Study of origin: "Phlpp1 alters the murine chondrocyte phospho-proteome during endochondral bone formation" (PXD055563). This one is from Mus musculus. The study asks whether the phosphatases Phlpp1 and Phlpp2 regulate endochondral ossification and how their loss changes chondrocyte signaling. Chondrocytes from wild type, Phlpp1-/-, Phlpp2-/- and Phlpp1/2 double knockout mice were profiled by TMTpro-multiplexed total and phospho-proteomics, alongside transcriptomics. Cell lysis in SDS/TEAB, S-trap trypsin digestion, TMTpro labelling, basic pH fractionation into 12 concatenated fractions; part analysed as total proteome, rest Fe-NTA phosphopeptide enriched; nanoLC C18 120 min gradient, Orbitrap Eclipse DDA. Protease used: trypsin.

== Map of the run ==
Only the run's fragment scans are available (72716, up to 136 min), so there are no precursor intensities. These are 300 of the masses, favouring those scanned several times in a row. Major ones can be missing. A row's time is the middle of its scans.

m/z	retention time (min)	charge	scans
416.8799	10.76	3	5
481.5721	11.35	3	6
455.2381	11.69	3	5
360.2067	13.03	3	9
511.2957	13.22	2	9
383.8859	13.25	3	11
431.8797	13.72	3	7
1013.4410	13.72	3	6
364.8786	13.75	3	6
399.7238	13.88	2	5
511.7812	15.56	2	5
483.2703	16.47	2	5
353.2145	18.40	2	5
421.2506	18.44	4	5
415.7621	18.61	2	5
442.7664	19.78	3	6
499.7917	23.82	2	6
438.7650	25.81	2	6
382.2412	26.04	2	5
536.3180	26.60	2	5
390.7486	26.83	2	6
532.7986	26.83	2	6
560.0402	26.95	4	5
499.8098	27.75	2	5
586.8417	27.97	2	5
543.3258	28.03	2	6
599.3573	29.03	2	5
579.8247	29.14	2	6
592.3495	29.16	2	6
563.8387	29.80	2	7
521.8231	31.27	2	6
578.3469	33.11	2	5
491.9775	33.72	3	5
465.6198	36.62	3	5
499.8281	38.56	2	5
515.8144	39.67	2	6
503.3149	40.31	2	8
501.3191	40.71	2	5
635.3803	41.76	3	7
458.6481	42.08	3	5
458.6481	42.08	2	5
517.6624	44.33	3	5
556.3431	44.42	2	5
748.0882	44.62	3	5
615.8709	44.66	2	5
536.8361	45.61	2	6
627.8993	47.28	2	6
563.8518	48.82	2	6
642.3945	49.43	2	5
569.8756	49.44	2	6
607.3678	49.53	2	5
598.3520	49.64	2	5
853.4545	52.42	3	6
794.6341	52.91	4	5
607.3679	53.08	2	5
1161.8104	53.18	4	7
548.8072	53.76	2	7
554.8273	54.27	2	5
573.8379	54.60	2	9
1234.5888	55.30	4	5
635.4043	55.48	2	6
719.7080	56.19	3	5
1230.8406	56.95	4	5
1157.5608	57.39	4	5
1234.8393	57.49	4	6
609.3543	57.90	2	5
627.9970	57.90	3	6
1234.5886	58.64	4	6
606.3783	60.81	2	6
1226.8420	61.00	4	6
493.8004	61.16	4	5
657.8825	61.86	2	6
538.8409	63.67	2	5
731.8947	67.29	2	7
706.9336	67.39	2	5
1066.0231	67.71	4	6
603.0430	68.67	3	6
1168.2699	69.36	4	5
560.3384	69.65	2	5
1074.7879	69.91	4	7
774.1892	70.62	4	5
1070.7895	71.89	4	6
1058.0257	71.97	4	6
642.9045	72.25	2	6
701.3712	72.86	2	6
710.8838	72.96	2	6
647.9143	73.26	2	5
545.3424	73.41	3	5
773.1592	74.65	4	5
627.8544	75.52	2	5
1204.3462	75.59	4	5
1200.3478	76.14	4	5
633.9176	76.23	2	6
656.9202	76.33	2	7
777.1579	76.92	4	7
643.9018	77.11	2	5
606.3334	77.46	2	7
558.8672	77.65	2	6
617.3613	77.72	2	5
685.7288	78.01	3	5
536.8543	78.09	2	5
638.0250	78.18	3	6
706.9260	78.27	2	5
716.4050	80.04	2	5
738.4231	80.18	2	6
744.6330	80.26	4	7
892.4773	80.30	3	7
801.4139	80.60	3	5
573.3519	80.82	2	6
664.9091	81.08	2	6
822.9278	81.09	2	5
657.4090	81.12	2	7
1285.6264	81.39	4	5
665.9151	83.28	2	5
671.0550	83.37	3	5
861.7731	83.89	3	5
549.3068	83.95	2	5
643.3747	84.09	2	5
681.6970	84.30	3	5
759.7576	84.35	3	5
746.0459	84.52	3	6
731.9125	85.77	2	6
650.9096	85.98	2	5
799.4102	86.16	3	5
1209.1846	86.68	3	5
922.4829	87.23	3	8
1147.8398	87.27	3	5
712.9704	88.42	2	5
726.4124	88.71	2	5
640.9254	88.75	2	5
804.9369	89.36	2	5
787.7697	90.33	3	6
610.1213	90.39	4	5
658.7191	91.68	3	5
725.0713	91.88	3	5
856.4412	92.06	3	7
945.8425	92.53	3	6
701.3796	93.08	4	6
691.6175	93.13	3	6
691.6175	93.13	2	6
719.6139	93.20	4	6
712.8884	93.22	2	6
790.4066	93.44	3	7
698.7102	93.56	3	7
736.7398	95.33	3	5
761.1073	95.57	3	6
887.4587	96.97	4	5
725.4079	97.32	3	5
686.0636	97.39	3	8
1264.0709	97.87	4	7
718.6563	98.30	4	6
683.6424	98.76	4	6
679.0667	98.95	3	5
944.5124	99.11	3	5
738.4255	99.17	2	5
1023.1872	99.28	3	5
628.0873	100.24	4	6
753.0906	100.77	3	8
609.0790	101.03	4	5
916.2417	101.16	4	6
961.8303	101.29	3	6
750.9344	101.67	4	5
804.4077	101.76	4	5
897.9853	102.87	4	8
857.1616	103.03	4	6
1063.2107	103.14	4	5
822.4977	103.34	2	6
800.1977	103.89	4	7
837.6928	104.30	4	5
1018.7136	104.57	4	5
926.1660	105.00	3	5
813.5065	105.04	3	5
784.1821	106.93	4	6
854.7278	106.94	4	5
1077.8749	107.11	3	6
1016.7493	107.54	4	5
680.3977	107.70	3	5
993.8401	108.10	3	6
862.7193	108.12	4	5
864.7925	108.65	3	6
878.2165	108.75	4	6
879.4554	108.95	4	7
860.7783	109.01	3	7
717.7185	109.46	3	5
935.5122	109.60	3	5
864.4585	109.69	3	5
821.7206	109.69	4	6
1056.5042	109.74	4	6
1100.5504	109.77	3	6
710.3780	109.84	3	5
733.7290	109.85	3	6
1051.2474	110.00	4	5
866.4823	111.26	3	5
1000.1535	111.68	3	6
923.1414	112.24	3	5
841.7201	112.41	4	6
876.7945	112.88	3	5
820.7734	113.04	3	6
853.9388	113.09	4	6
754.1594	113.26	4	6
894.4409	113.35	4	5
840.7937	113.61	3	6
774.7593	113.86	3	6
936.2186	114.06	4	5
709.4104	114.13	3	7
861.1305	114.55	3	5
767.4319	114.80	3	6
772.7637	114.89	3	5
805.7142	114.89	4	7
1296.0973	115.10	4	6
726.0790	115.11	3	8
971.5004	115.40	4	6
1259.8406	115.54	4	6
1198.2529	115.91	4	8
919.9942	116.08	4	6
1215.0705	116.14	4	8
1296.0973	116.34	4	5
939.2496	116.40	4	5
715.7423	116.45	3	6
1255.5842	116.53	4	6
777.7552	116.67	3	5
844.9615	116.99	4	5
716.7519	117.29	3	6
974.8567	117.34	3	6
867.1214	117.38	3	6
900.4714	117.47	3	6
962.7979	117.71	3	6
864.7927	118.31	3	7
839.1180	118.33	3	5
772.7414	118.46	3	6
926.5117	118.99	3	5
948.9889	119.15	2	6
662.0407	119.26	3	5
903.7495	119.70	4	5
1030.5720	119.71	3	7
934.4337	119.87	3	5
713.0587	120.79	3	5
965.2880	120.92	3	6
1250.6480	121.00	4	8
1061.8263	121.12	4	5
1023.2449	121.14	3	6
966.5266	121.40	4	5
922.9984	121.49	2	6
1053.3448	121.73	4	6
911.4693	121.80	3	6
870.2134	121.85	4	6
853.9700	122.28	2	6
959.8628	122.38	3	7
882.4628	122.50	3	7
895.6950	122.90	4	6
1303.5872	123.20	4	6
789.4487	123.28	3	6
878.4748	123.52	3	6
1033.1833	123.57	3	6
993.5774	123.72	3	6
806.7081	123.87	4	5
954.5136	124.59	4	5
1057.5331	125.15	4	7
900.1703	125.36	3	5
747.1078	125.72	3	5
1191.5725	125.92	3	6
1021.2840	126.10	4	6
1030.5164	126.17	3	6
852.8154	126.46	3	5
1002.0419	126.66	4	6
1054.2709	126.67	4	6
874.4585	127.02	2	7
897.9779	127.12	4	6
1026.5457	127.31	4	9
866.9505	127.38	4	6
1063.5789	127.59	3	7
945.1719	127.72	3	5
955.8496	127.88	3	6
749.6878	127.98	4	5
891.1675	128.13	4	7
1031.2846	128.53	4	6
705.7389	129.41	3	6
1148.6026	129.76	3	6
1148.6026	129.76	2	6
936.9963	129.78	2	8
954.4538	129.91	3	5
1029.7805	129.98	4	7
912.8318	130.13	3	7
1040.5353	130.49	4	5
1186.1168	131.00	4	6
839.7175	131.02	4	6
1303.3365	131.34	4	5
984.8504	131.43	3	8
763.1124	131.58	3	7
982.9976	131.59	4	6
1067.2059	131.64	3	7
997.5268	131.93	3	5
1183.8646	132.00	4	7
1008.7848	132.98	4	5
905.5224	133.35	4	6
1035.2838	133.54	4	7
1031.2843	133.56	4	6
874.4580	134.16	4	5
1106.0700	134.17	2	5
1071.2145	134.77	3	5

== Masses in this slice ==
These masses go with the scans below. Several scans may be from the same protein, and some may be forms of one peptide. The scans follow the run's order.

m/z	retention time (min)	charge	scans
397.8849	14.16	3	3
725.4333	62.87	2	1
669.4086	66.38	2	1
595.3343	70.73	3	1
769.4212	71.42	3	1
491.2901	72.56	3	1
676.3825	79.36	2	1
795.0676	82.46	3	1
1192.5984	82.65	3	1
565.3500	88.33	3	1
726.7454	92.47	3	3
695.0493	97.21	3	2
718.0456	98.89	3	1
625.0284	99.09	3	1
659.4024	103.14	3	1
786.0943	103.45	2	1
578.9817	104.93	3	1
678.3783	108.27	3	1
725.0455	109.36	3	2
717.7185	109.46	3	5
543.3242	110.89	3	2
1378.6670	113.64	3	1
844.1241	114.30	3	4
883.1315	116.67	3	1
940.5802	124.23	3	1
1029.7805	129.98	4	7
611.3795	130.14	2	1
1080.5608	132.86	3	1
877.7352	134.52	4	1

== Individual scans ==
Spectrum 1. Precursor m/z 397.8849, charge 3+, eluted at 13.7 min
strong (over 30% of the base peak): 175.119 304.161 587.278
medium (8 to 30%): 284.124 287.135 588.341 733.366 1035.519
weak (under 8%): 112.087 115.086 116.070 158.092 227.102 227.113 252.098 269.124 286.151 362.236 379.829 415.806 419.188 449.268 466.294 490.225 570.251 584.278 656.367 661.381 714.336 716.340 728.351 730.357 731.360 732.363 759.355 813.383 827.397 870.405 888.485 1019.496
Interpreted peaks:
- y2, 304.161
- y1, 175.119
- y5, 587.278
- y2-NH3, 287.135
- internal PAD, 284.124
- b3-NH3, 588.341
- b6, 888.485
- Imm-R-NH3, 112.087
- y4, 490.225
- y1-NH3, 158.092
- y2-H2O, 286.151
- b1, 362.236
- y5-NH3, 570.251
- y7-NH3, 813.383
- y3, 419.188
- b2, 449.268
Best match: [+304.2071]-GSRPADER
Estimated confidence: secure, 99%
Alternatives: n/a
From: Vesicle transport protein USE1 (Use1, Q9CQ56)

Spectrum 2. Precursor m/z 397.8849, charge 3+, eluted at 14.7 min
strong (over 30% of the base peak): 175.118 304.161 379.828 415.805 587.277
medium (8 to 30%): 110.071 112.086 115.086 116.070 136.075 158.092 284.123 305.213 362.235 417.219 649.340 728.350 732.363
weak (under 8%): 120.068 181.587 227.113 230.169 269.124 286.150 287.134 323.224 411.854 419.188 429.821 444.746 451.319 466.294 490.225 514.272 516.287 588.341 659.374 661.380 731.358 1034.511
Same precursor as scan 1. Recurring here: that scan's b1, y1, y2, y3, y4 and y5.
Interpreted peaks:
- y2, 304.161
- y1, 175.118
- y5, 587.277
- Imm-R-NH3, 112.086
- tag ion, 305.213
- y1-NH3, 158.092
- b1, 362.235
- internal PAD, 284.123
- y2-NH3, 287.134
- y4, 490.225
- y2-H2O, 286.150
- b3-NH3, 588.341
- b6++, 444.746
- y3, 419.188
Best match: [+304.2071]-GSRPADER
Estimated confidence: secure, 99%
Alternatives: n/a
From: Vesicle transport protein USE1 (Use1, Q9CQ56)

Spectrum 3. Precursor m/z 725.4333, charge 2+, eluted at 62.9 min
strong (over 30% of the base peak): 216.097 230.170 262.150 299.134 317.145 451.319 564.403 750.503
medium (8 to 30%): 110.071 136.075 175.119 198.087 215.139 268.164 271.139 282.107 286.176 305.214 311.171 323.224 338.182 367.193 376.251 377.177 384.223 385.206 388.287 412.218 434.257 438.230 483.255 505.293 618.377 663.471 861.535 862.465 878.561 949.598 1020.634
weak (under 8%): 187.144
Interpreted peaks:
- y1, 451.319
- y2, 564.403
- b2, 216.097
- b3-H2O, 299.134
- b3, 317.145
- y4, 750.503
- y3, 663.471
- tag ion, 305.214
- b2-H2O, 198.087
- b4-H2O, 412.218
- y7, 1020.634
- y6, 949.598
- internal TL, 215.139
- y5, 878.561
- internal AAQ, 271.139
- b5-H2O, 483.255
- internal TLA-H2O, 268.164
- y5-NH3, 861.535
- internal LAAQ, 384.223
- internal TLA, 286.176
- internal TL-CO, 187.144
Best match: TNTLAAQSVIK[+304.2071]
Estimated confidence: secure, 99%
Alternatives: n/a
From: Vesicle transport protein USE1 (Use1, Q9CQ56)

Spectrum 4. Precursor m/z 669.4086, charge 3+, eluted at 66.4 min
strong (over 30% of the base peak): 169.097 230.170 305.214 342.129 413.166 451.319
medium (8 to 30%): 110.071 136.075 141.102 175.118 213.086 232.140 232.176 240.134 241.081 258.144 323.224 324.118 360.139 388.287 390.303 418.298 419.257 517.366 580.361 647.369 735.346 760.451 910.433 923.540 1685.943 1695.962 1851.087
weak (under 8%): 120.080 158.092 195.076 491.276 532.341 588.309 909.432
Interpreted peaks:
- y1, 451.319
- tag ion, 305.214
- b1, 418.298
- Imm-Y, 136.075
- a1, 390.303
- b4, 760.451
- y2, 580.361
- b2, 517.366
Best match: [+304.2071]-IVQDAYK[+304.2071]EK[+304.2071]
Estimated confidence: secure, 99%
Alternatives: n/a
From: NADP-dependent malic enzyme (Me1, P06801)

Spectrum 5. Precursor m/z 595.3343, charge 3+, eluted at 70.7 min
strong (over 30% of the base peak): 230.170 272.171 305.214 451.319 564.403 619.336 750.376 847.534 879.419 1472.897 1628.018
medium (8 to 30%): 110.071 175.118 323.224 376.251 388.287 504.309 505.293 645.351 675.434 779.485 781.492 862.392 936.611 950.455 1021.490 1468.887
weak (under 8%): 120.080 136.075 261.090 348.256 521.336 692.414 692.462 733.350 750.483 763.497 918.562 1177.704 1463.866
Interpreted peaks:
- y1, 451.319
- b3, 619.336
- b4, 750.376
- y2, 564.403
- b5, 879.419
- tag ion, 305.214
- b1, 376.251
- b6, 950.455
- b2, 505.293
- b5-NH3, 862.392
- y3-NH3, 675.434
- b7, 1021.490
- y3, 692.462
- b4-NH3, 733.350
- internal ME, 261.090
- a1, 348.256
- y4, 763.497
Best match: [+304.2071]-AENMEAAAQLK[+304.2071]
Estimated confidence: secure, 99%
Alternatives: n/a
From: Protein ELYS (Ahctf1, Q8CJF7)

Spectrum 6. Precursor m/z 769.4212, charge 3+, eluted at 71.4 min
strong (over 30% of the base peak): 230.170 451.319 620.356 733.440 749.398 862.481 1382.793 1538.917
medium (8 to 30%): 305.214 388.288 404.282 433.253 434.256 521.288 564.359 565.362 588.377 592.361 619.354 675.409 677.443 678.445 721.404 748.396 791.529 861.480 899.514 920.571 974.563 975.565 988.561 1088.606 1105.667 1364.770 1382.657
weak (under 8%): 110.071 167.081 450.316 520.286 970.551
Interpreted peaks:
- b3, 620.356
- b4, 733.440
- y1, 451.319
- tag ion, 305.214
- y2, 588.377
- y3, 675.409
- b1, 404.282
- a3, 592.361
- b7, 988.561
- b6-H2O, 899.514
- Imm-H, 110.071
- b7-H2O, 970.551
Best match: [+304.2071]-VTDLPSAVTADQESHK[+304.2071]
Estimated confidence: probable, 90%
Alternatives: n/a
From: Protein ELYS (Ahctf1, Q8CJF7)

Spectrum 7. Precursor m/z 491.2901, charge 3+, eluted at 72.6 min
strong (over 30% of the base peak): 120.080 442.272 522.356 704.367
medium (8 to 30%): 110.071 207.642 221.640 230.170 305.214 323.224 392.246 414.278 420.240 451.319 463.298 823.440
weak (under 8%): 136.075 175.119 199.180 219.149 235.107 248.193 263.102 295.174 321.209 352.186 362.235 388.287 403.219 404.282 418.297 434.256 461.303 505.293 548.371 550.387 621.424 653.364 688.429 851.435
Interpreted peaks:
- b3, 704.367
- b1, 442.272
- Imm-F, 120.080
- y2, 522.356
- y1, 451.319
- tag ion, 305.214
- b1++, 221.640
- Imm-H, 110.071
- a1, 414.278
- a4, 823.440
- y3, 621.424
- b4, 851.435
- internal FD, 263.102
- b2++, 295.174
- internal FD-CO, 235.107
Best match: [+304.2071]-HFDFVAK[+304.2071]
Estimated confidence: secure, 99%
Alternatives: n/a
From: cGMP-inhibited 3',5'-cyclic phosphodiesterase 3A (Pde3a, Q9Z0X4)

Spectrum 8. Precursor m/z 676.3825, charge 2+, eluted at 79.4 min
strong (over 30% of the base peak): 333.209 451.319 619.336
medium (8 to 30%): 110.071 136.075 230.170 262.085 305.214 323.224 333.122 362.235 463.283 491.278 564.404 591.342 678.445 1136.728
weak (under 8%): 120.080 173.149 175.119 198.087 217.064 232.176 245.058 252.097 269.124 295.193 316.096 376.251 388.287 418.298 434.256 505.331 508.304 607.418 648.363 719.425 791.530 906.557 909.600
Interpreted peaks:
- y1, 451.319
- b2, 262.085
- b3, 333.122
- tag ion, 305.214
- y2, 564.404
- y3, 678.445
- y5, 906.557
- b3-CH4SO, 269.124
- b2-CH4SO, 198.087
- y4, 791.530
- b2-NH3, 245.058
- b3-NH3, 316.096
Best match: M[+15.9949]NALDLNLK[+304.2071]
Estimated confidence: secure, 99%
Alternatives: n/a
From: Heme oxygenase 2 (Hmox2, O70252)

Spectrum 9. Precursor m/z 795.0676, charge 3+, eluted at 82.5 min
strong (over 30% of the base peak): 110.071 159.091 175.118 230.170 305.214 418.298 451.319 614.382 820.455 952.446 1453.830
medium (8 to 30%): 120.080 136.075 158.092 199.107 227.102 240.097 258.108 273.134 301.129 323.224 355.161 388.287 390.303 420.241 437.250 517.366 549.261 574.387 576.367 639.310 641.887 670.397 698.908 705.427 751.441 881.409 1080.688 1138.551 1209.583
Interpreted peaks:
- b5, 820.455
- tag ion, 305.214
- b1, 418.298
- y8, 952.446
- y1, 175.118
- Imm-Y, 136.075
- y10, 1138.551
- b2, 517.366
- b3, 574.387
- internal PEQ, 355.161
- b4, 705.427
- a1, 390.303
- y5, 639.310
- y11, 1209.583
- y3, 437.250
- y7, 881.409
- y1-NH3, 158.092
Best match: [+304.2071]-LVGMDPEQASVANQSDYVR
Estimated confidence: secure, 99%
Alternatives: n/a
From: Palmitoyltransferase ZDHHC20 (Zdhhc20, Q5Y5T1)

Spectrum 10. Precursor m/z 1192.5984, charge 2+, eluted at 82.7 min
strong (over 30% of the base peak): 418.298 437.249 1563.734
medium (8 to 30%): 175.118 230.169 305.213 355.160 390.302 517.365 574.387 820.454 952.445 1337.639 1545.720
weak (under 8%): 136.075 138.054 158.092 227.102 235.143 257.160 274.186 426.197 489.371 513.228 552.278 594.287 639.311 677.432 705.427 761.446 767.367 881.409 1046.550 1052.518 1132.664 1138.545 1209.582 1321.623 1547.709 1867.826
Interpreted peaks:
- y14, 1563.734
- b1, 418.298
- y3, 437.249
- b5, 820.454
- a1, 390.302
- tag ion, 305.213
- y1, 175.118
- b2, 517.365
- b3, 574.387
- y12, 1337.639
- y14-H2O, 1545.720
- internal PEQ, 355.160
- y8, 952.445
- y11, 1209.582
- b4, 705.427
- y10, 1138.545
- y7, 881.409
- Imm-Y, 136.075
- y4, 552.278
- a2, 489.371
- y6, 767.367
- internal PEQA, 426.197
- y2, 274.186
- y2-NH3, 257.160
- b7, 1046.550
- internal PE, 227.102
- a4, 677.432
- y1-NH3, 158.092
- y5, 639.311
- internal PEQAS, 513.228
Best match: [+304.2071]-LVGMDPEQASVANQSDYVR selected as M+1
Estimated confidence: secure, 99%
Alternatives: n/a
From: Palmitoyltransferase ZDHHC20 (Zdhhc20, Q5Y5T1)

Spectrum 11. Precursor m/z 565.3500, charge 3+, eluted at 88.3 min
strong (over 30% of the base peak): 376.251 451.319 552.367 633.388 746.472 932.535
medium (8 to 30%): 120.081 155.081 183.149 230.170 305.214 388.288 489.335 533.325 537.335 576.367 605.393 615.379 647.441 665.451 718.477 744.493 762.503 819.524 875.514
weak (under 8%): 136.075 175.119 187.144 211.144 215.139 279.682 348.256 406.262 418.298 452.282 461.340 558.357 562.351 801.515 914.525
Interpreted peaks:
- y2, 552.367
- b4, 633.388
- y1, 451.319
- b7, 932.535
- b5, 746.472
- b1, 376.251
- b6, 875.514
- b2, 489.335
- y3, 665.451
- y4, 762.503
- internal PL-CO, 183.149
- b4-H2O, 615.379
- tag ion, 305.214
- a5, 718.477
- b3, 576.367
- internal GP, 155.081
- a4, 605.393
- y4-H2O, 744.493
- y5, 819.524
- y3-H2O, 647.441
- internal PL, 211.144
- a1, 348.256
- internal LT-CO, 187.144
- b3-H2O, 558.357
- internal LT, 215.139
- y5-H2O, 801.515
- b7-H2O, 914.525
- a2, 461.340
Best match: [+304.2071]-AISGLEGPLTK[+304.2071]
Estimated confidence: secure, 99%
Alternatives: n/a
From: RNA-binding protein 27 (Rbm27, Q5SFM8)

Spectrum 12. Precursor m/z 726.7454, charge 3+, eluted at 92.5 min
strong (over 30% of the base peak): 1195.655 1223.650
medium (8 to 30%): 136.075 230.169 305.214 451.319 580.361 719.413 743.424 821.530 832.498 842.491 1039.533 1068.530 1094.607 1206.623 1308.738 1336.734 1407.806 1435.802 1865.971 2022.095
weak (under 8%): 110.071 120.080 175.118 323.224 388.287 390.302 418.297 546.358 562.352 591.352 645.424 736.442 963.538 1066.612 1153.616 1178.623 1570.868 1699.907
Interpreted peaks:
- b7, 1223.650
- a7, 1195.655
- y1, 451.319
- b6, 1094.607
- b8, 1336.734
- y3, 743.424
- a9, 1407.806
- a8, 1308.738
- b9, 1435.802
- Imm-Y, 136.075
- y2, 580.361
- b3-NH3, 719.413
- tag ion, 305.214
- b4-NH3, 832.498
- y4, 842.491
- b7-NH3, 1206.623
- y2-H2O, 562.352
- Imm-F, 120.080
- b3, 736.442
- y6-H2O, 1066.612
- y11-H2O, 1699.907
- b5-NH3, 963.538
- b2-NH3, 591.352
Best match: [+304.2071]-RFQIMNEIVYEK[+304.2071]
Estimated confidence: secure, 99%
Alternatives: n/a
From: U5 small nuclear ribonucleoprotein 200 kDa helicase (Snrnp200, Q6P4T2)

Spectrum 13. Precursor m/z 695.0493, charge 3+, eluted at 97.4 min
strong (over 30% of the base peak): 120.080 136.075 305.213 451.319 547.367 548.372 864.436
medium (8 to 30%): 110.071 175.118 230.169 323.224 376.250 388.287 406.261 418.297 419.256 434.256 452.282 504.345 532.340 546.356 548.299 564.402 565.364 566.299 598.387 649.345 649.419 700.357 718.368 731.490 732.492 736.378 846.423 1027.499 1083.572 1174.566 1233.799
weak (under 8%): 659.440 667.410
Interpreted peaks:
- y1, 451.319
- y2, 548.372
- b5, 864.436
- Imm-F, 120.080
- Imm-Y, 136.075
- tag ion, 305.213
- b1, 434.256
- b6, 1027.499
- b5-H2O, 846.423
- y3, 649.419
- b3, 649.345
- b7, 1174.566
- b2, 548.299
- b4-H2O, 718.368
- b4, 736.378
- a1, 406.261
Best match: [+304.2071]-ENTSQYFFITPK[+304.2071]
Estimated confidence: secure, 99%
Alternatives: n/a
From: Structural maintenance of chromosomes protein 5 (Smc5, Q8CG46)

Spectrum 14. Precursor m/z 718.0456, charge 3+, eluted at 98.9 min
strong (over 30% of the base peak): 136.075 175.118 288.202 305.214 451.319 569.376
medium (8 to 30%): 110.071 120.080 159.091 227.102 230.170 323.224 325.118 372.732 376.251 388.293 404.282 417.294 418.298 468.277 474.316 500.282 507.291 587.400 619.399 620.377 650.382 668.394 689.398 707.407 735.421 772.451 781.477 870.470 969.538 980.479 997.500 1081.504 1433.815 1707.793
Interpreted peaks:
- y2, 288.202
- y1, 175.118
- Imm-Y, 136.075
- tag ion, 305.214
- Imm-W, 159.091
- b4, 707.407
- y8, 997.500
- b2, 507.291
- y8-NH3, 980.479
- b1, 376.251
- b5, 870.470
- y4, 500.282
- b4-H2O, 689.398
- b6, 969.538
- b3, 620.377
Best match: [+304.2071]-AMLSYVWPEDRPDLR
Estimated confidence: secure, 98%
Alternatives: n/a
From: Iron-sulfur clusters transporter ABCB7, mitochondrial (Abcb7, Q61102)

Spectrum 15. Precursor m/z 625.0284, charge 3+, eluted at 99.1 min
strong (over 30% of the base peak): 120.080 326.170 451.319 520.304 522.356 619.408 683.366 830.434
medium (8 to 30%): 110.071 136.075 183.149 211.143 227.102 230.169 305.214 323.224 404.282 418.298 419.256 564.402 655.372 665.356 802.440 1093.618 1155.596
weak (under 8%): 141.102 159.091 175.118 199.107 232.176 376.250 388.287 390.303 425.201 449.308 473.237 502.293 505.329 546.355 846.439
Interpreted peaks:
- y3, 619.408
- y1, 451.319
- b3, 683.366
- internal PLD, 326.170
- b4, 830.434
- y2, 522.356
- b2, 520.304
- Imm-F, 120.080
- a4, 802.440
- Imm-Y, 136.075
- tag ion, 305.214
- a3, 655.372
- internal PL-CO, 183.149
- b1, 419.256
- b7, 1155.596
- b3-H2O, 665.356
- internal PL, 211.143
- y2-NH3, 505.329
- b2-H2O, 502.293
- internal FPLD, 473.237
Best match: [+304.2071]-NTYFPLDVPAK[+304.2071]
Estimated confidence: secure, 99%
Alternatives: n/a
From: Protein ELYS (Ahctf1, Q8CJF7)

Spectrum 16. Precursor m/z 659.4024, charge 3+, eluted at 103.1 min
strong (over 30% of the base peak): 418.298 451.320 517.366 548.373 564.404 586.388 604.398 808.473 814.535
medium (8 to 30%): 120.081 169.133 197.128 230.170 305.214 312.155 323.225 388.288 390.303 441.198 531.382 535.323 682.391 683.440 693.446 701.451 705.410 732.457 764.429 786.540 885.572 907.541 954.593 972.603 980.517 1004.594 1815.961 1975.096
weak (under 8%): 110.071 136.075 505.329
Interpreted peaks:
- y1, 451.320
- b3, 604.398
- b3-H2O, 586.388
- b1, 418.298
- y4, 808.473
- b2, 517.366
- y2, 564.404
- b5, 814.535
- internal PV-CO, 169.133
- internal PVD, 312.155
- b6, 885.572
- tag ion, 305.214
- b7, 972.603
- b4-H2O, 683.440
- y6, 1004.594
- y3, 693.446
- b7-H2O, 954.593
- a1, 390.303
- internal PVDE, 441.198
- internal PV, 197.128
- b4, 701.451
- y5, 907.541
- a5, 786.540
Best match: [+304.2071]-LVSPLASPVDEIK[+304.2071]
Estimated confidence: secure, 99%
Alternatives: n/a
From: Protein ELYS (Ahctf1, Q8CJF7)

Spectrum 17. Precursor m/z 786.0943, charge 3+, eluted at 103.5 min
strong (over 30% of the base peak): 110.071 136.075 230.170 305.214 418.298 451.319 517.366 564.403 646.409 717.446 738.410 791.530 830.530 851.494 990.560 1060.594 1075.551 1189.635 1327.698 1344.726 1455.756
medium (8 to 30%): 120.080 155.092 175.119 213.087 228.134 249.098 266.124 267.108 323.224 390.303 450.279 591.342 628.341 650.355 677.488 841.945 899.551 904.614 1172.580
Interpreted peaks:
- b4, 738.410
- b5, 851.494
- y9, 1075.551
- tag ion, 305.214
- Imm-Y, 136.075
- b3, 591.342
- Imm-F, 120.080
- y1, 175.119
Best match: [+304.2071]-TNAFLVATSAPQAVLYNDR selected as M+1
Estimated confidence: favoured, 80%
Alternatives: n/a
From: cGMP-inhibited 3',5'-cyclic phosphodiesterase 3A (Pde3a, Q9Z0X4), if the peptide is right

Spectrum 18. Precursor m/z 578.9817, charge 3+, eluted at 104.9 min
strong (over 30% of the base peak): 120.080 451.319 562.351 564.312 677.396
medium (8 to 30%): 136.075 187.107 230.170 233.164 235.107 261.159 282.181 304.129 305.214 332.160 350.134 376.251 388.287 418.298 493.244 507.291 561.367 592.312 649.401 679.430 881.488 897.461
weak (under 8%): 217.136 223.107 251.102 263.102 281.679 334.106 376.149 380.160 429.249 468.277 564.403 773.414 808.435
Interpreted peaks:
- y1, 451.319
- y2-H2O, 562.351
- Imm-F, 120.080
- tag ion, 305.214
- a2, 233.164
- b2, 261.159
- Imm-Y, 136.075
- b4-H2O, 493.244
- y3, 679.430
- internal SV, 187.107
- b5-H2O, 592.312
- y5, 881.488
- internal YS-CO, 223.107
- y2-H2O++, 281.679
- internal YS, 251.102
- internal MSD, 334.106
Best match: LFYSVLMSDVEK[+304.2071]
Estimated confidence: favoured, 75%
Alternatives: n/a
From: NADP-dependent malic enzyme (Me1, P06801), if the peptide is right

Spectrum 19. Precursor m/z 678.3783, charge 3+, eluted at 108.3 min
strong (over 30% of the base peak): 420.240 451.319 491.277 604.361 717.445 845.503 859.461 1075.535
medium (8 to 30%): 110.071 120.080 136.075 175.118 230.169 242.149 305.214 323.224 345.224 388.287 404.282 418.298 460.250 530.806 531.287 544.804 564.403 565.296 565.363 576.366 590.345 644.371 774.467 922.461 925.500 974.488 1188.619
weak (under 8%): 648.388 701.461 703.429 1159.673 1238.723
Interpreted peaks:
- b3, 604.361
- b4, 717.445
- b5, 845.503
- b2, 491.277
- b1, 420.240
- y10, 1075.535
- y8, 859.461
- y9, 974.488
- y3, 345.224
- tag ion, 305.214
- y5, 531.287
- y6, 644.371
- y1, 175.118
- y11, 1188.619
- a3, 576.366
- internal LQ, 242.149
- y4, 460.250
Best match: [+304.2071]-N[+0.9840]ALLQLTDSQIADVAR
Estimated confidence: secure, 99%
Alternatives: n/a
From: U5 small nuclear ribonucleoprotein 200 kDa helicase (Snrnp200, Q6P4T2)

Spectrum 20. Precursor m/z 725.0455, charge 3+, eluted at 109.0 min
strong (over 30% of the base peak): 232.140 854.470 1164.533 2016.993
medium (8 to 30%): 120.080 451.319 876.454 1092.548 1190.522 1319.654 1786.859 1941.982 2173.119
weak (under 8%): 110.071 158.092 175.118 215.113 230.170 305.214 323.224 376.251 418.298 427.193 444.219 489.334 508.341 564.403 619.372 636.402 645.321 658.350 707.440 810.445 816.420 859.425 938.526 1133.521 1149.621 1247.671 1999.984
Interpreted peaks:
- y8, 854.470
- y2, 232.140
- b10, 1319.654
- precursor, 2173.119
- b16, 1941.982
- Imm-F, 120.080
- b1, 376.251
- y1, 175.118
- y4-NH3, 427.193
- b2, 489.334
- y4, 444.219
- tag ion, 305.214
- b3, 636.402
- y6, 658.350
- b7, 938.526
- y2-NH3, 215.113
- b4, 707.440
- y1-NH3, 158.092
Best match: [+304.2071]-AIFASGSPFDPVTLPDGR plus a sodium ion in place of a proton (+21.982 Da), site not determined
Estimated confidence: probable, 90%
Alternatives: n/a
From: NADP-dependent malic enzyme (Me1, P06801)

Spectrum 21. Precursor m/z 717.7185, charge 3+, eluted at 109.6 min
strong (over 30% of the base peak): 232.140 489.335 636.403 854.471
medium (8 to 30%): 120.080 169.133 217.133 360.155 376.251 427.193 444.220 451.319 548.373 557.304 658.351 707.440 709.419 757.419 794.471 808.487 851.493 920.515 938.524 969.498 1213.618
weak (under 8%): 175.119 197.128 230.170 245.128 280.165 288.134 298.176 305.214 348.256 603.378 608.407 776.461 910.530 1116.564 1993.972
Relative to scan 20, the neutral mass is about 21.98 Da lighter. The peaks in common include that scan's b3, b4, b7, y1, y2, y4, y6 and y8.
Interpreted peaks:
- y8, 854.471
- b2, 489.335
- b3, 636.403
- y2, 232.140
- internal PFD, 360.155
- b4, 707.440
- b1, 376.251
- y6, 658.351
- Imm-F, 120.080
- y4, 444.220
- b7, 938.524
- internal PF-CO, 217.133
- y11, 1213.618
- y9, 969.498
- b6, 851.493
- y4-NH3, 427.193
- b7-H2O, 920.515
- b5, 794.471
- y7, 757.419
- internal PV-CO, 169.133
- y5, 557.304
- internal PVT, 298.176
- a7, 910.530
- b5-H2O, 776.461
- internal PVT-H2O, 280.165
- y10, 1116.564
- tag ion, 305.214
- y1, 175.119
- internal PF, 245.128
- a1, 348.256
- internal PV, 197.128
- a3, 608.407
Best match: [+304.2071]-AIFASGSPFDPVTLPDGR
Estimated confidence: secure, 99%
Alternatives: n/a
From: NADP-dependent malic enzyme (Me1, P06801)

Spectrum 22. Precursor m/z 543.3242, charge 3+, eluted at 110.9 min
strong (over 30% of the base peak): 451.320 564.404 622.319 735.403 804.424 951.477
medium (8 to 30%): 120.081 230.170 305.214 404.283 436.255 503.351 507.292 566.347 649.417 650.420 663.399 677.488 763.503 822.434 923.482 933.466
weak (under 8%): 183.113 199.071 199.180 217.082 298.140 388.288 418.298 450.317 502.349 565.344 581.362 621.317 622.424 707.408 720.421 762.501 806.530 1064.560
Interpreted peaks:
- y1, 451.320
- b3, 622.319
- y2, 564.404
- b6, 951.477
- b5-H2O, 804.424
- b4, 735.403
- b5, 822.434
- b1, 436.255
- b6-H2O, 933.466
- b2, 507.292
- y3, 677.488
- tag ion, 305.214
- a6, 923.482
- internal SE-H2O, 199.071
- internal SE, 217.082
- b7, 1064.560
- y4, 806.530
- a4, 707.408
Best match: [+304.2071]-MADLSELLK[+304.2071]
Estimated confidence: secure, 99%
Alternatives: n/a
From: Heme oxygenase 2 (Hmox2, O70252)
Probably mixed in: [+304.2071]-VVFIFGPDK[+304.2071] (3+, m/z 544.00): b2 503.351, y2 566.347, b3 650.420, y3 663.399, y4 720.421, b4 763.503

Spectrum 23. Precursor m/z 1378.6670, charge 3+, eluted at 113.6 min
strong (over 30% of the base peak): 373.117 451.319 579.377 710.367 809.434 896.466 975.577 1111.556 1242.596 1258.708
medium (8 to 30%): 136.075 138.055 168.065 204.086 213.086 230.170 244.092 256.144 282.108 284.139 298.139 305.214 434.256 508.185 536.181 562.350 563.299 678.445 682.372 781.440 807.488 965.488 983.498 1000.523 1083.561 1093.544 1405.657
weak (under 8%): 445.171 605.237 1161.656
Interpreted peaks:
- y6, 975.577
- b4, 809.434
- b3, 710.367
- b8, 1242.596
- b7, 1111.556
- b5, 896.466
- y2, 579.377
- y1, 451.319
- internal PDC[+57.0215], 373.117
- y8, 1258.708
- y3, 678.445
- b2, 563.299
- internal PAE, 298.139
- b6-H2O, 965.488
- b9, 1405.657
- b7-H2O, 1093.544
- b1, 434.256
- internal PW-CO, 256.144
- internal PW, 284.139
- Imm-Y, 136.075
- a3, 682.372
- y4, 807.488
- b6, 983.498
- y2-NH3, 562.350
- a4, 781.440
- tag ion, 305.214
- internal PD, 213.086
- internal PDC[+57.0215]Y, 536.181
- a7, 1083.561
- internal DQ, 244.092
- y7, 1161.656
Best match: [+304.2071]-EEFVSSQMYSTNYDQILPDC[+57.0215]YPWPAEVQK[+304.2071] selected as M+1
Estimated confidence: secure, 98%
Alternatives: n/a
From: NADP-dependent malic enzyme (Me1, P06801)

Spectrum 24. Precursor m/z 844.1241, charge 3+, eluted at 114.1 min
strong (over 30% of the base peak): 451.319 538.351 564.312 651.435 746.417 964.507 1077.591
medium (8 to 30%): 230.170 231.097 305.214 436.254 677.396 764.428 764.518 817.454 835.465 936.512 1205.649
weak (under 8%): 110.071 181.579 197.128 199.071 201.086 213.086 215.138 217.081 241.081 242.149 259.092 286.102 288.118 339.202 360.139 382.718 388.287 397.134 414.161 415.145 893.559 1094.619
Interpreted peaks:
- b6, 964.507
- y2, 538.351
- y1, 451.319
- y3, 651.435
- b7, 1077.591
- b2, 564.312
- b4-H2O, 746.417
- b3, 677.396
- b5, 835.465
- b5-H2O, 817.454
- b4, 764.428
- b8, 1205.649
- b1, 436.254
- y4, 764.518
- tag ion, 305.214
- a6, 936.512
- internal TE, 231.097
- internal QL, 242.149
- internal EE, 259.092
- internal TEE, 360.139
- internal DT-H2O, 199.071
- internal AE, 201.086
- internal SAE, 288.118
- y5, 893.559
- internal EE-H2O, 241.081
- internal TE-H2O, 213.086
- internal DT, 217.081
Best match: [+304.2071]-MQLSAELQSDTEEILSK[+304.2071]
Estimated confidence: secure, 99%
Alternatives: n/a
From: U5 small nuclear ribonucleoprotein 200 kDa helicase (Snrnp200, Q6P4T2)

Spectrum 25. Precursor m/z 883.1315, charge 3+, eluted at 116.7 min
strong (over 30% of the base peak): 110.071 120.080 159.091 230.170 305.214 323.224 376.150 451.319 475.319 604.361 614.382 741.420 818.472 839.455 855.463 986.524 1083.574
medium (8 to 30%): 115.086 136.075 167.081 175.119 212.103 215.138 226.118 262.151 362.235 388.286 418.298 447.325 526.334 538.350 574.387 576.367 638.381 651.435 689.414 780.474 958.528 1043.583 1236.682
Interpreted peaks:
- y1, 451.319
- b6, 986.524
- b5, 839.455
- b2, 475.319
- Imm-F, 120.080
- Imm-W, 159.091
- tag ion, 305.214
- y2, 614.382
- y4, 818.472
- Imm-Y, 136.075
- y6, 1043.583
- a6, 958.528
- b3, 638.381
- b1, 362.235
- internal IT, 215.138
- internal PQ, 226.118
- a2, 447.325
Best match: [+304.2071]-GLYSNFWC[+57.0215]GITPQGFYK[+304.2071] selected as M+1
Estimated confidence: secure, 99%
Alternatives: n/a
From: Procollagen galactosyltransferase 2 (Colgalt2, Q6NVG7)

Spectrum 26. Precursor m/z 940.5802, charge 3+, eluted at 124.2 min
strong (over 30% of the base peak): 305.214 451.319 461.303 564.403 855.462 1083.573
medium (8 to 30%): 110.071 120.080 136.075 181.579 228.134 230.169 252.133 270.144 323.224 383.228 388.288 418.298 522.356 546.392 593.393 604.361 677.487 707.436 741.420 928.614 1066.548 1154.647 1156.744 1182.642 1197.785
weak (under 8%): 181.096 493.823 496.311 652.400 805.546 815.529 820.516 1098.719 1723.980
Interpreted peaks:
- y1, 451.319
- y2, 564.403
- tag ion, 305.214
- b6, 928.614
- b2, 546.392
- Imm-F, 120.080
- internal PTAL, 383.228
- y3, 677.487
- internal PTA, 270.144
- internal GVA, 228.134
- b9, 1197.785
- internal PTA-H2O, 252.133
- y4, 805.546
- internal PTALI, 496.311
- b5, 815.529
- b8, 1098.719
Best match: IK[+304.2071]PTALIGVAAIGGAFTEQILK[+304.2071]
Estimated confidence: probable, 90%
Alternatives: n/a
From: NADP-dependent malic enzyme (Me1, P06801)

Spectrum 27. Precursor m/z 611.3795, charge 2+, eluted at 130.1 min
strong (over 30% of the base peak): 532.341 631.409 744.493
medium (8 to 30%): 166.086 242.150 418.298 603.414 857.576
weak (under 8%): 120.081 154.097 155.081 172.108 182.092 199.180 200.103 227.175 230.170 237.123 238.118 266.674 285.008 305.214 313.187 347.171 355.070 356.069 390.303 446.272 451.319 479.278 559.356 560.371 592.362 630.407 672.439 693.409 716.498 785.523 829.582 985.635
Interpreted peaks:
- b3, 631.409
- b4, 744.493
- b2, 532.341
- b5, 857.576
- a3, 603.414
- b1, 418.298
- y1, 166.086
- internal LQ, 242.150
- Imm-F, 120.081
- y3-H2O, 347.171
- a4, 716.498
- y2, 237.123
- a1, 390.303
- tag ion, 305.214
- internal QA, 200.103
- internal QA-CO, 172.108
- internal LL-CO, 199.180
- internal LL, 227.175
- a5, 829.582
- b6, 985.635
- internal LQA, 313.187
Best match: [+304.2071]-INVLLQAF
Estimated confidence: secure, 99%
Alternatives: n/a
From: U5 small nuclear ribonucleoprotein 200 kDa helicase (Snrnp200, Q6P4T2)

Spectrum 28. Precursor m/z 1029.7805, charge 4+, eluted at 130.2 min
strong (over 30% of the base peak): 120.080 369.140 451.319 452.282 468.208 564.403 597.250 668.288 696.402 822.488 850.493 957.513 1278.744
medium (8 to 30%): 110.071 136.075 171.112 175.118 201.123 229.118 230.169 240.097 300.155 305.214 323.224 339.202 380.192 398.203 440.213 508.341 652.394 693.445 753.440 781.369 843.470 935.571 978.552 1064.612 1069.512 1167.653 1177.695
Interpreted peaks:
- y1, 451.319
- b5, 957.513
- y6, 850.493
- b1, 452.282
- Imm-F, 120.080
- b3, 696.402
- tag ion, 305.214
- Imm-Y, 136.075
- b4, 843.470
- y4, 652.394
- y8, 978.552
- b7, 1167.653
- y2, 508.341
- internal TV, 201.123
- y5, 753.440
- internal PIQ, 339.202
Best match: [+304.2071]-FPFFNPIQTQVFNTVYNSDDNVFVGAPTGSGK[+304.2071]
Estimated confidence: probable, 90%
Alternatives: n/a
From: U5 small nuclear ribonucleoprotein 200 kDa helicase (Snrnp200, Q6P4T2)

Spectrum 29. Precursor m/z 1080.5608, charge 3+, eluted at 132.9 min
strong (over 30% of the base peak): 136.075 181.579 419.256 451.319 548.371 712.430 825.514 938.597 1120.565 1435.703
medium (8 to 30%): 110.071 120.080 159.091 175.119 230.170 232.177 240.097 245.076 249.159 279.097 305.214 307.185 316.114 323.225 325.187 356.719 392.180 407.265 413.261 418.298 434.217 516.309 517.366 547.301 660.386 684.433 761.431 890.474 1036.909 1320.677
Interpreted peaks:
- b1, 419.256
- b4, 712.430
- b5, 825.514
- y10, 1120.565
- b6, 938.597
- Imm-Y, 136.075
- y13, 1435.703
- y1, 175.119
- tag ion, 305.214
- y8, 890.474
- internal PPVI, 407.265
- y4, 434.217
- y12, 1320.677
- y5, 547.301
- internal DE, 245.076
- internal YD, 279.097
- y7, 761.431
- internal LYD, 392.180
- internal DEA, 316.114
- b2, 516.309
- y6, 660.386
- a4, 684.433
Best match: [+304.2071]-NPPVILYDEATSSLDSITEETILGAMR
Estimated confidence: secure, 99%
Alternatives: n/a
From: Iron-sulfur clusters transporter ABCB7, mitochondrial (Abcb7, Q61102)

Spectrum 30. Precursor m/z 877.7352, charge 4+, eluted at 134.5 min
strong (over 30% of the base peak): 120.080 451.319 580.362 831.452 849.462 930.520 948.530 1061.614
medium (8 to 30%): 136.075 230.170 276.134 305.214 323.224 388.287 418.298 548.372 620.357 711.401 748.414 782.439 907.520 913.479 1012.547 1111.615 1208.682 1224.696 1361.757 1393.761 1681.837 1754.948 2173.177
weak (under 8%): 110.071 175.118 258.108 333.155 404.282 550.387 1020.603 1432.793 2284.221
Interpreted peaks:
- b5-H2O, 831.452
- y1, 451.319
- b5, 849.462
- b6, 948.530
- b7, 1061.614
- b6-H2O, 930.520
- y2, 580.362
- Imm-F, 120.080
- y5, 913.479
- y3, 711.401
- y6, 1012.547
- b3, 620.357
- b4, 748.414
- b1, 418.298
- y7, 1111.615
- y4, 782.439
- tag ion, 305.214
- b10, 1393.761
- b8, 1208.682
- y8, 1224.696
- y9, 1361.757
- internal FQ, 276.134
- y10, 1432.793
- Imm-H, 110.071
- b20, 2284.221
- internal AGE, 258.108
- internal FQG, 333.155
Best match: [+304.2071]-LSDQTVLFQGAGEAALGIAHLVVMAMEK[+304.2071]
Estimated confidence: secure, 99%
Alternatives: n/a
From: NADP-dependent malic enzyme (Me1, P06801)

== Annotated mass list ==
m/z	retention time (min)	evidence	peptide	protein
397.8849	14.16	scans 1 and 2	[+304.2071]-GSRPADER	Use1
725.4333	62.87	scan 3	TNTLAAQSVIK[+304.2071]	Use1
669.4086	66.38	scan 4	[+304.2071]-IVQDAYK[+304.2071]EK[+304.2071]	Me1
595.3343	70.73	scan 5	[+304.2071]-AENMEAAAQLK[+304.2071]	Ahctf1
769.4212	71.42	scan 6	[+304.2071]-VTDLPSAVTADQESHK[+304.2071]	Ahctf1
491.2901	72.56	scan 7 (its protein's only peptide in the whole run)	[+304.2071]-HFDFVAK[+304.2071]	Pde3a (rests on one peptide)
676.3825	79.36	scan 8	M[+15.9949]NALDLNLK[+304.2071]	Hmox2
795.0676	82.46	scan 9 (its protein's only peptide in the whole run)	[+304.2071]-LVGMDPEQASVANQSDYVR	Zdhhc20 (rests on one peptide)
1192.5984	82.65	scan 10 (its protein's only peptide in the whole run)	[+304.2071]-LVGMDPEQASVANQSDYVR selected as M+1	Zdhhc20 (rests on one peptide)
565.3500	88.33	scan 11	[+304.2071]-AISGLEGPLTK[+304.2071]	Rbm27
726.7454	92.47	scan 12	[+304.2071]-RFQIMNEIVYEK[+304.2071]	Snrnp200
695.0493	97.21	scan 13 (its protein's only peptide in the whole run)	[+304.2071]-ENTSQYFFITPK[+304.2071]	Smc5 (rests on one peptide)
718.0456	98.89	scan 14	[+304.2071]-AMLSYVWPEDRPDLR	Abcb7
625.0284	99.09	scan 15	[+304.2071]-NTYFPLDVPAK[+304.2071]	Ahctf1
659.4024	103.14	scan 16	[+304.2071]-LVSPLASPVDEIK[+304.2071]	Ahctf1
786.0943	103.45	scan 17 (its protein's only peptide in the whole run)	[+304.2071]-TNAFLVATSAPQAVLYNDR selected as M+1 (uncertain)	Pde3a, if the peptide is right (rests on one peptide)
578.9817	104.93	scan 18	LFYSVLMSDVEK[+304.2071] (uncertain)	Me1, if the peptide is right
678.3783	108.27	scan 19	[+304.2071]-N[+0.9840]ALLQLTDSQIADVAR	Snrnp200
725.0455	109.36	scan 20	[+304.2071]-AIFASGSPFDPVTLPDGR with a sodium ion in place of a proton (+21.982 Da) (unlocalised)	Me1
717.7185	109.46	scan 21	[+304.2071]-AIFASGSPFDPVTLPDGR	Me1
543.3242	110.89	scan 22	[+304.2071]-MADLSELLK[+304.2071]	Hmox2
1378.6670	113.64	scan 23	[+304.2071]-EEFVSSQMYSTNYDQILPDC[+57.0215]YPWPAEVQK[+304.2071] selected as M+1	Me1
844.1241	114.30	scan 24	[+304.2071]-MQLSAELQSDTEEILSK[+304.2071]	Snrnp200
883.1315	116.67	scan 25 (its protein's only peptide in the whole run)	[+304.2071]-GLYSNFWC[+57.0215]GITPQGFYK[+304.2071] selected as M+1	Colgalt2 (rests on one peptide)
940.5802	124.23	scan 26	IK[+304.2071]PTALIGVAAIGGAFTEQILK[+304.2071]	Me1
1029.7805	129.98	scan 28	[+304.2071]-FPFFNPIQTQVFNTVYNSDDNVFVGAPTGSGK[+304.2071]	Snrnp200
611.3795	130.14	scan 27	[+304.2071]-INVLLQAF	Snrnp200
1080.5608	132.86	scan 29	[+304.2071]-NPPVILYDEATSSLDSITEETILGAMR	Abcb7
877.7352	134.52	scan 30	[+304.2071]-LSDQTVLFQGAGEAALGIAHLVVMAMEK[+304.2071]	Me1

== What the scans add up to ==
- Scans 1, 2 and 3: 2 peptides of Vesicle transport protein USE1 (Use1, Q9CQ56). These scans cover residues 156-163 and 196-206 of its 270 residues.
- Scans 4, 20, 21, 23, 26 and 30: 5 peptides of NADP-dependent malic enzyme (Me1, P06801). These scans cover residues 292-319, 371-392, 428-445, 517-525 and 537-565 of its 572 residues. Scan 18 may belong here too.
- Scans 5, 6, 15 and 16: 4 peptides of Protein ELYS (Ahctf1, Q8CJF7). These scans cover residues 1281-1291, 1634-1649, 2109-2119 and 2196-2208 of its 2243 residues.
- Scans 8 and 22: 2 peptides of Heme oxygenase 2 (Hmox2, O70252). These scans cover residues 29-37 and 205-213 of its 315 residues.
- Scans 12, 19, 24, 27 and 28: 5 peptides of U5 small nuclear ribonucleoprotein 200 kDa helicase (Snrnp200, Q6P4T2). These scans cover residues 700-711, 1059-1066, 1325-1356, 1902-1918 and 1994-2009 of its 2136 residues.
- Scans 14 and 29: 2 peptides of Iron-sulfur clusters transporter ABCB7, mitochondrial (Abcb7, Q61102). These scans cover residues 123-137 and 626-652 of its 752 residues.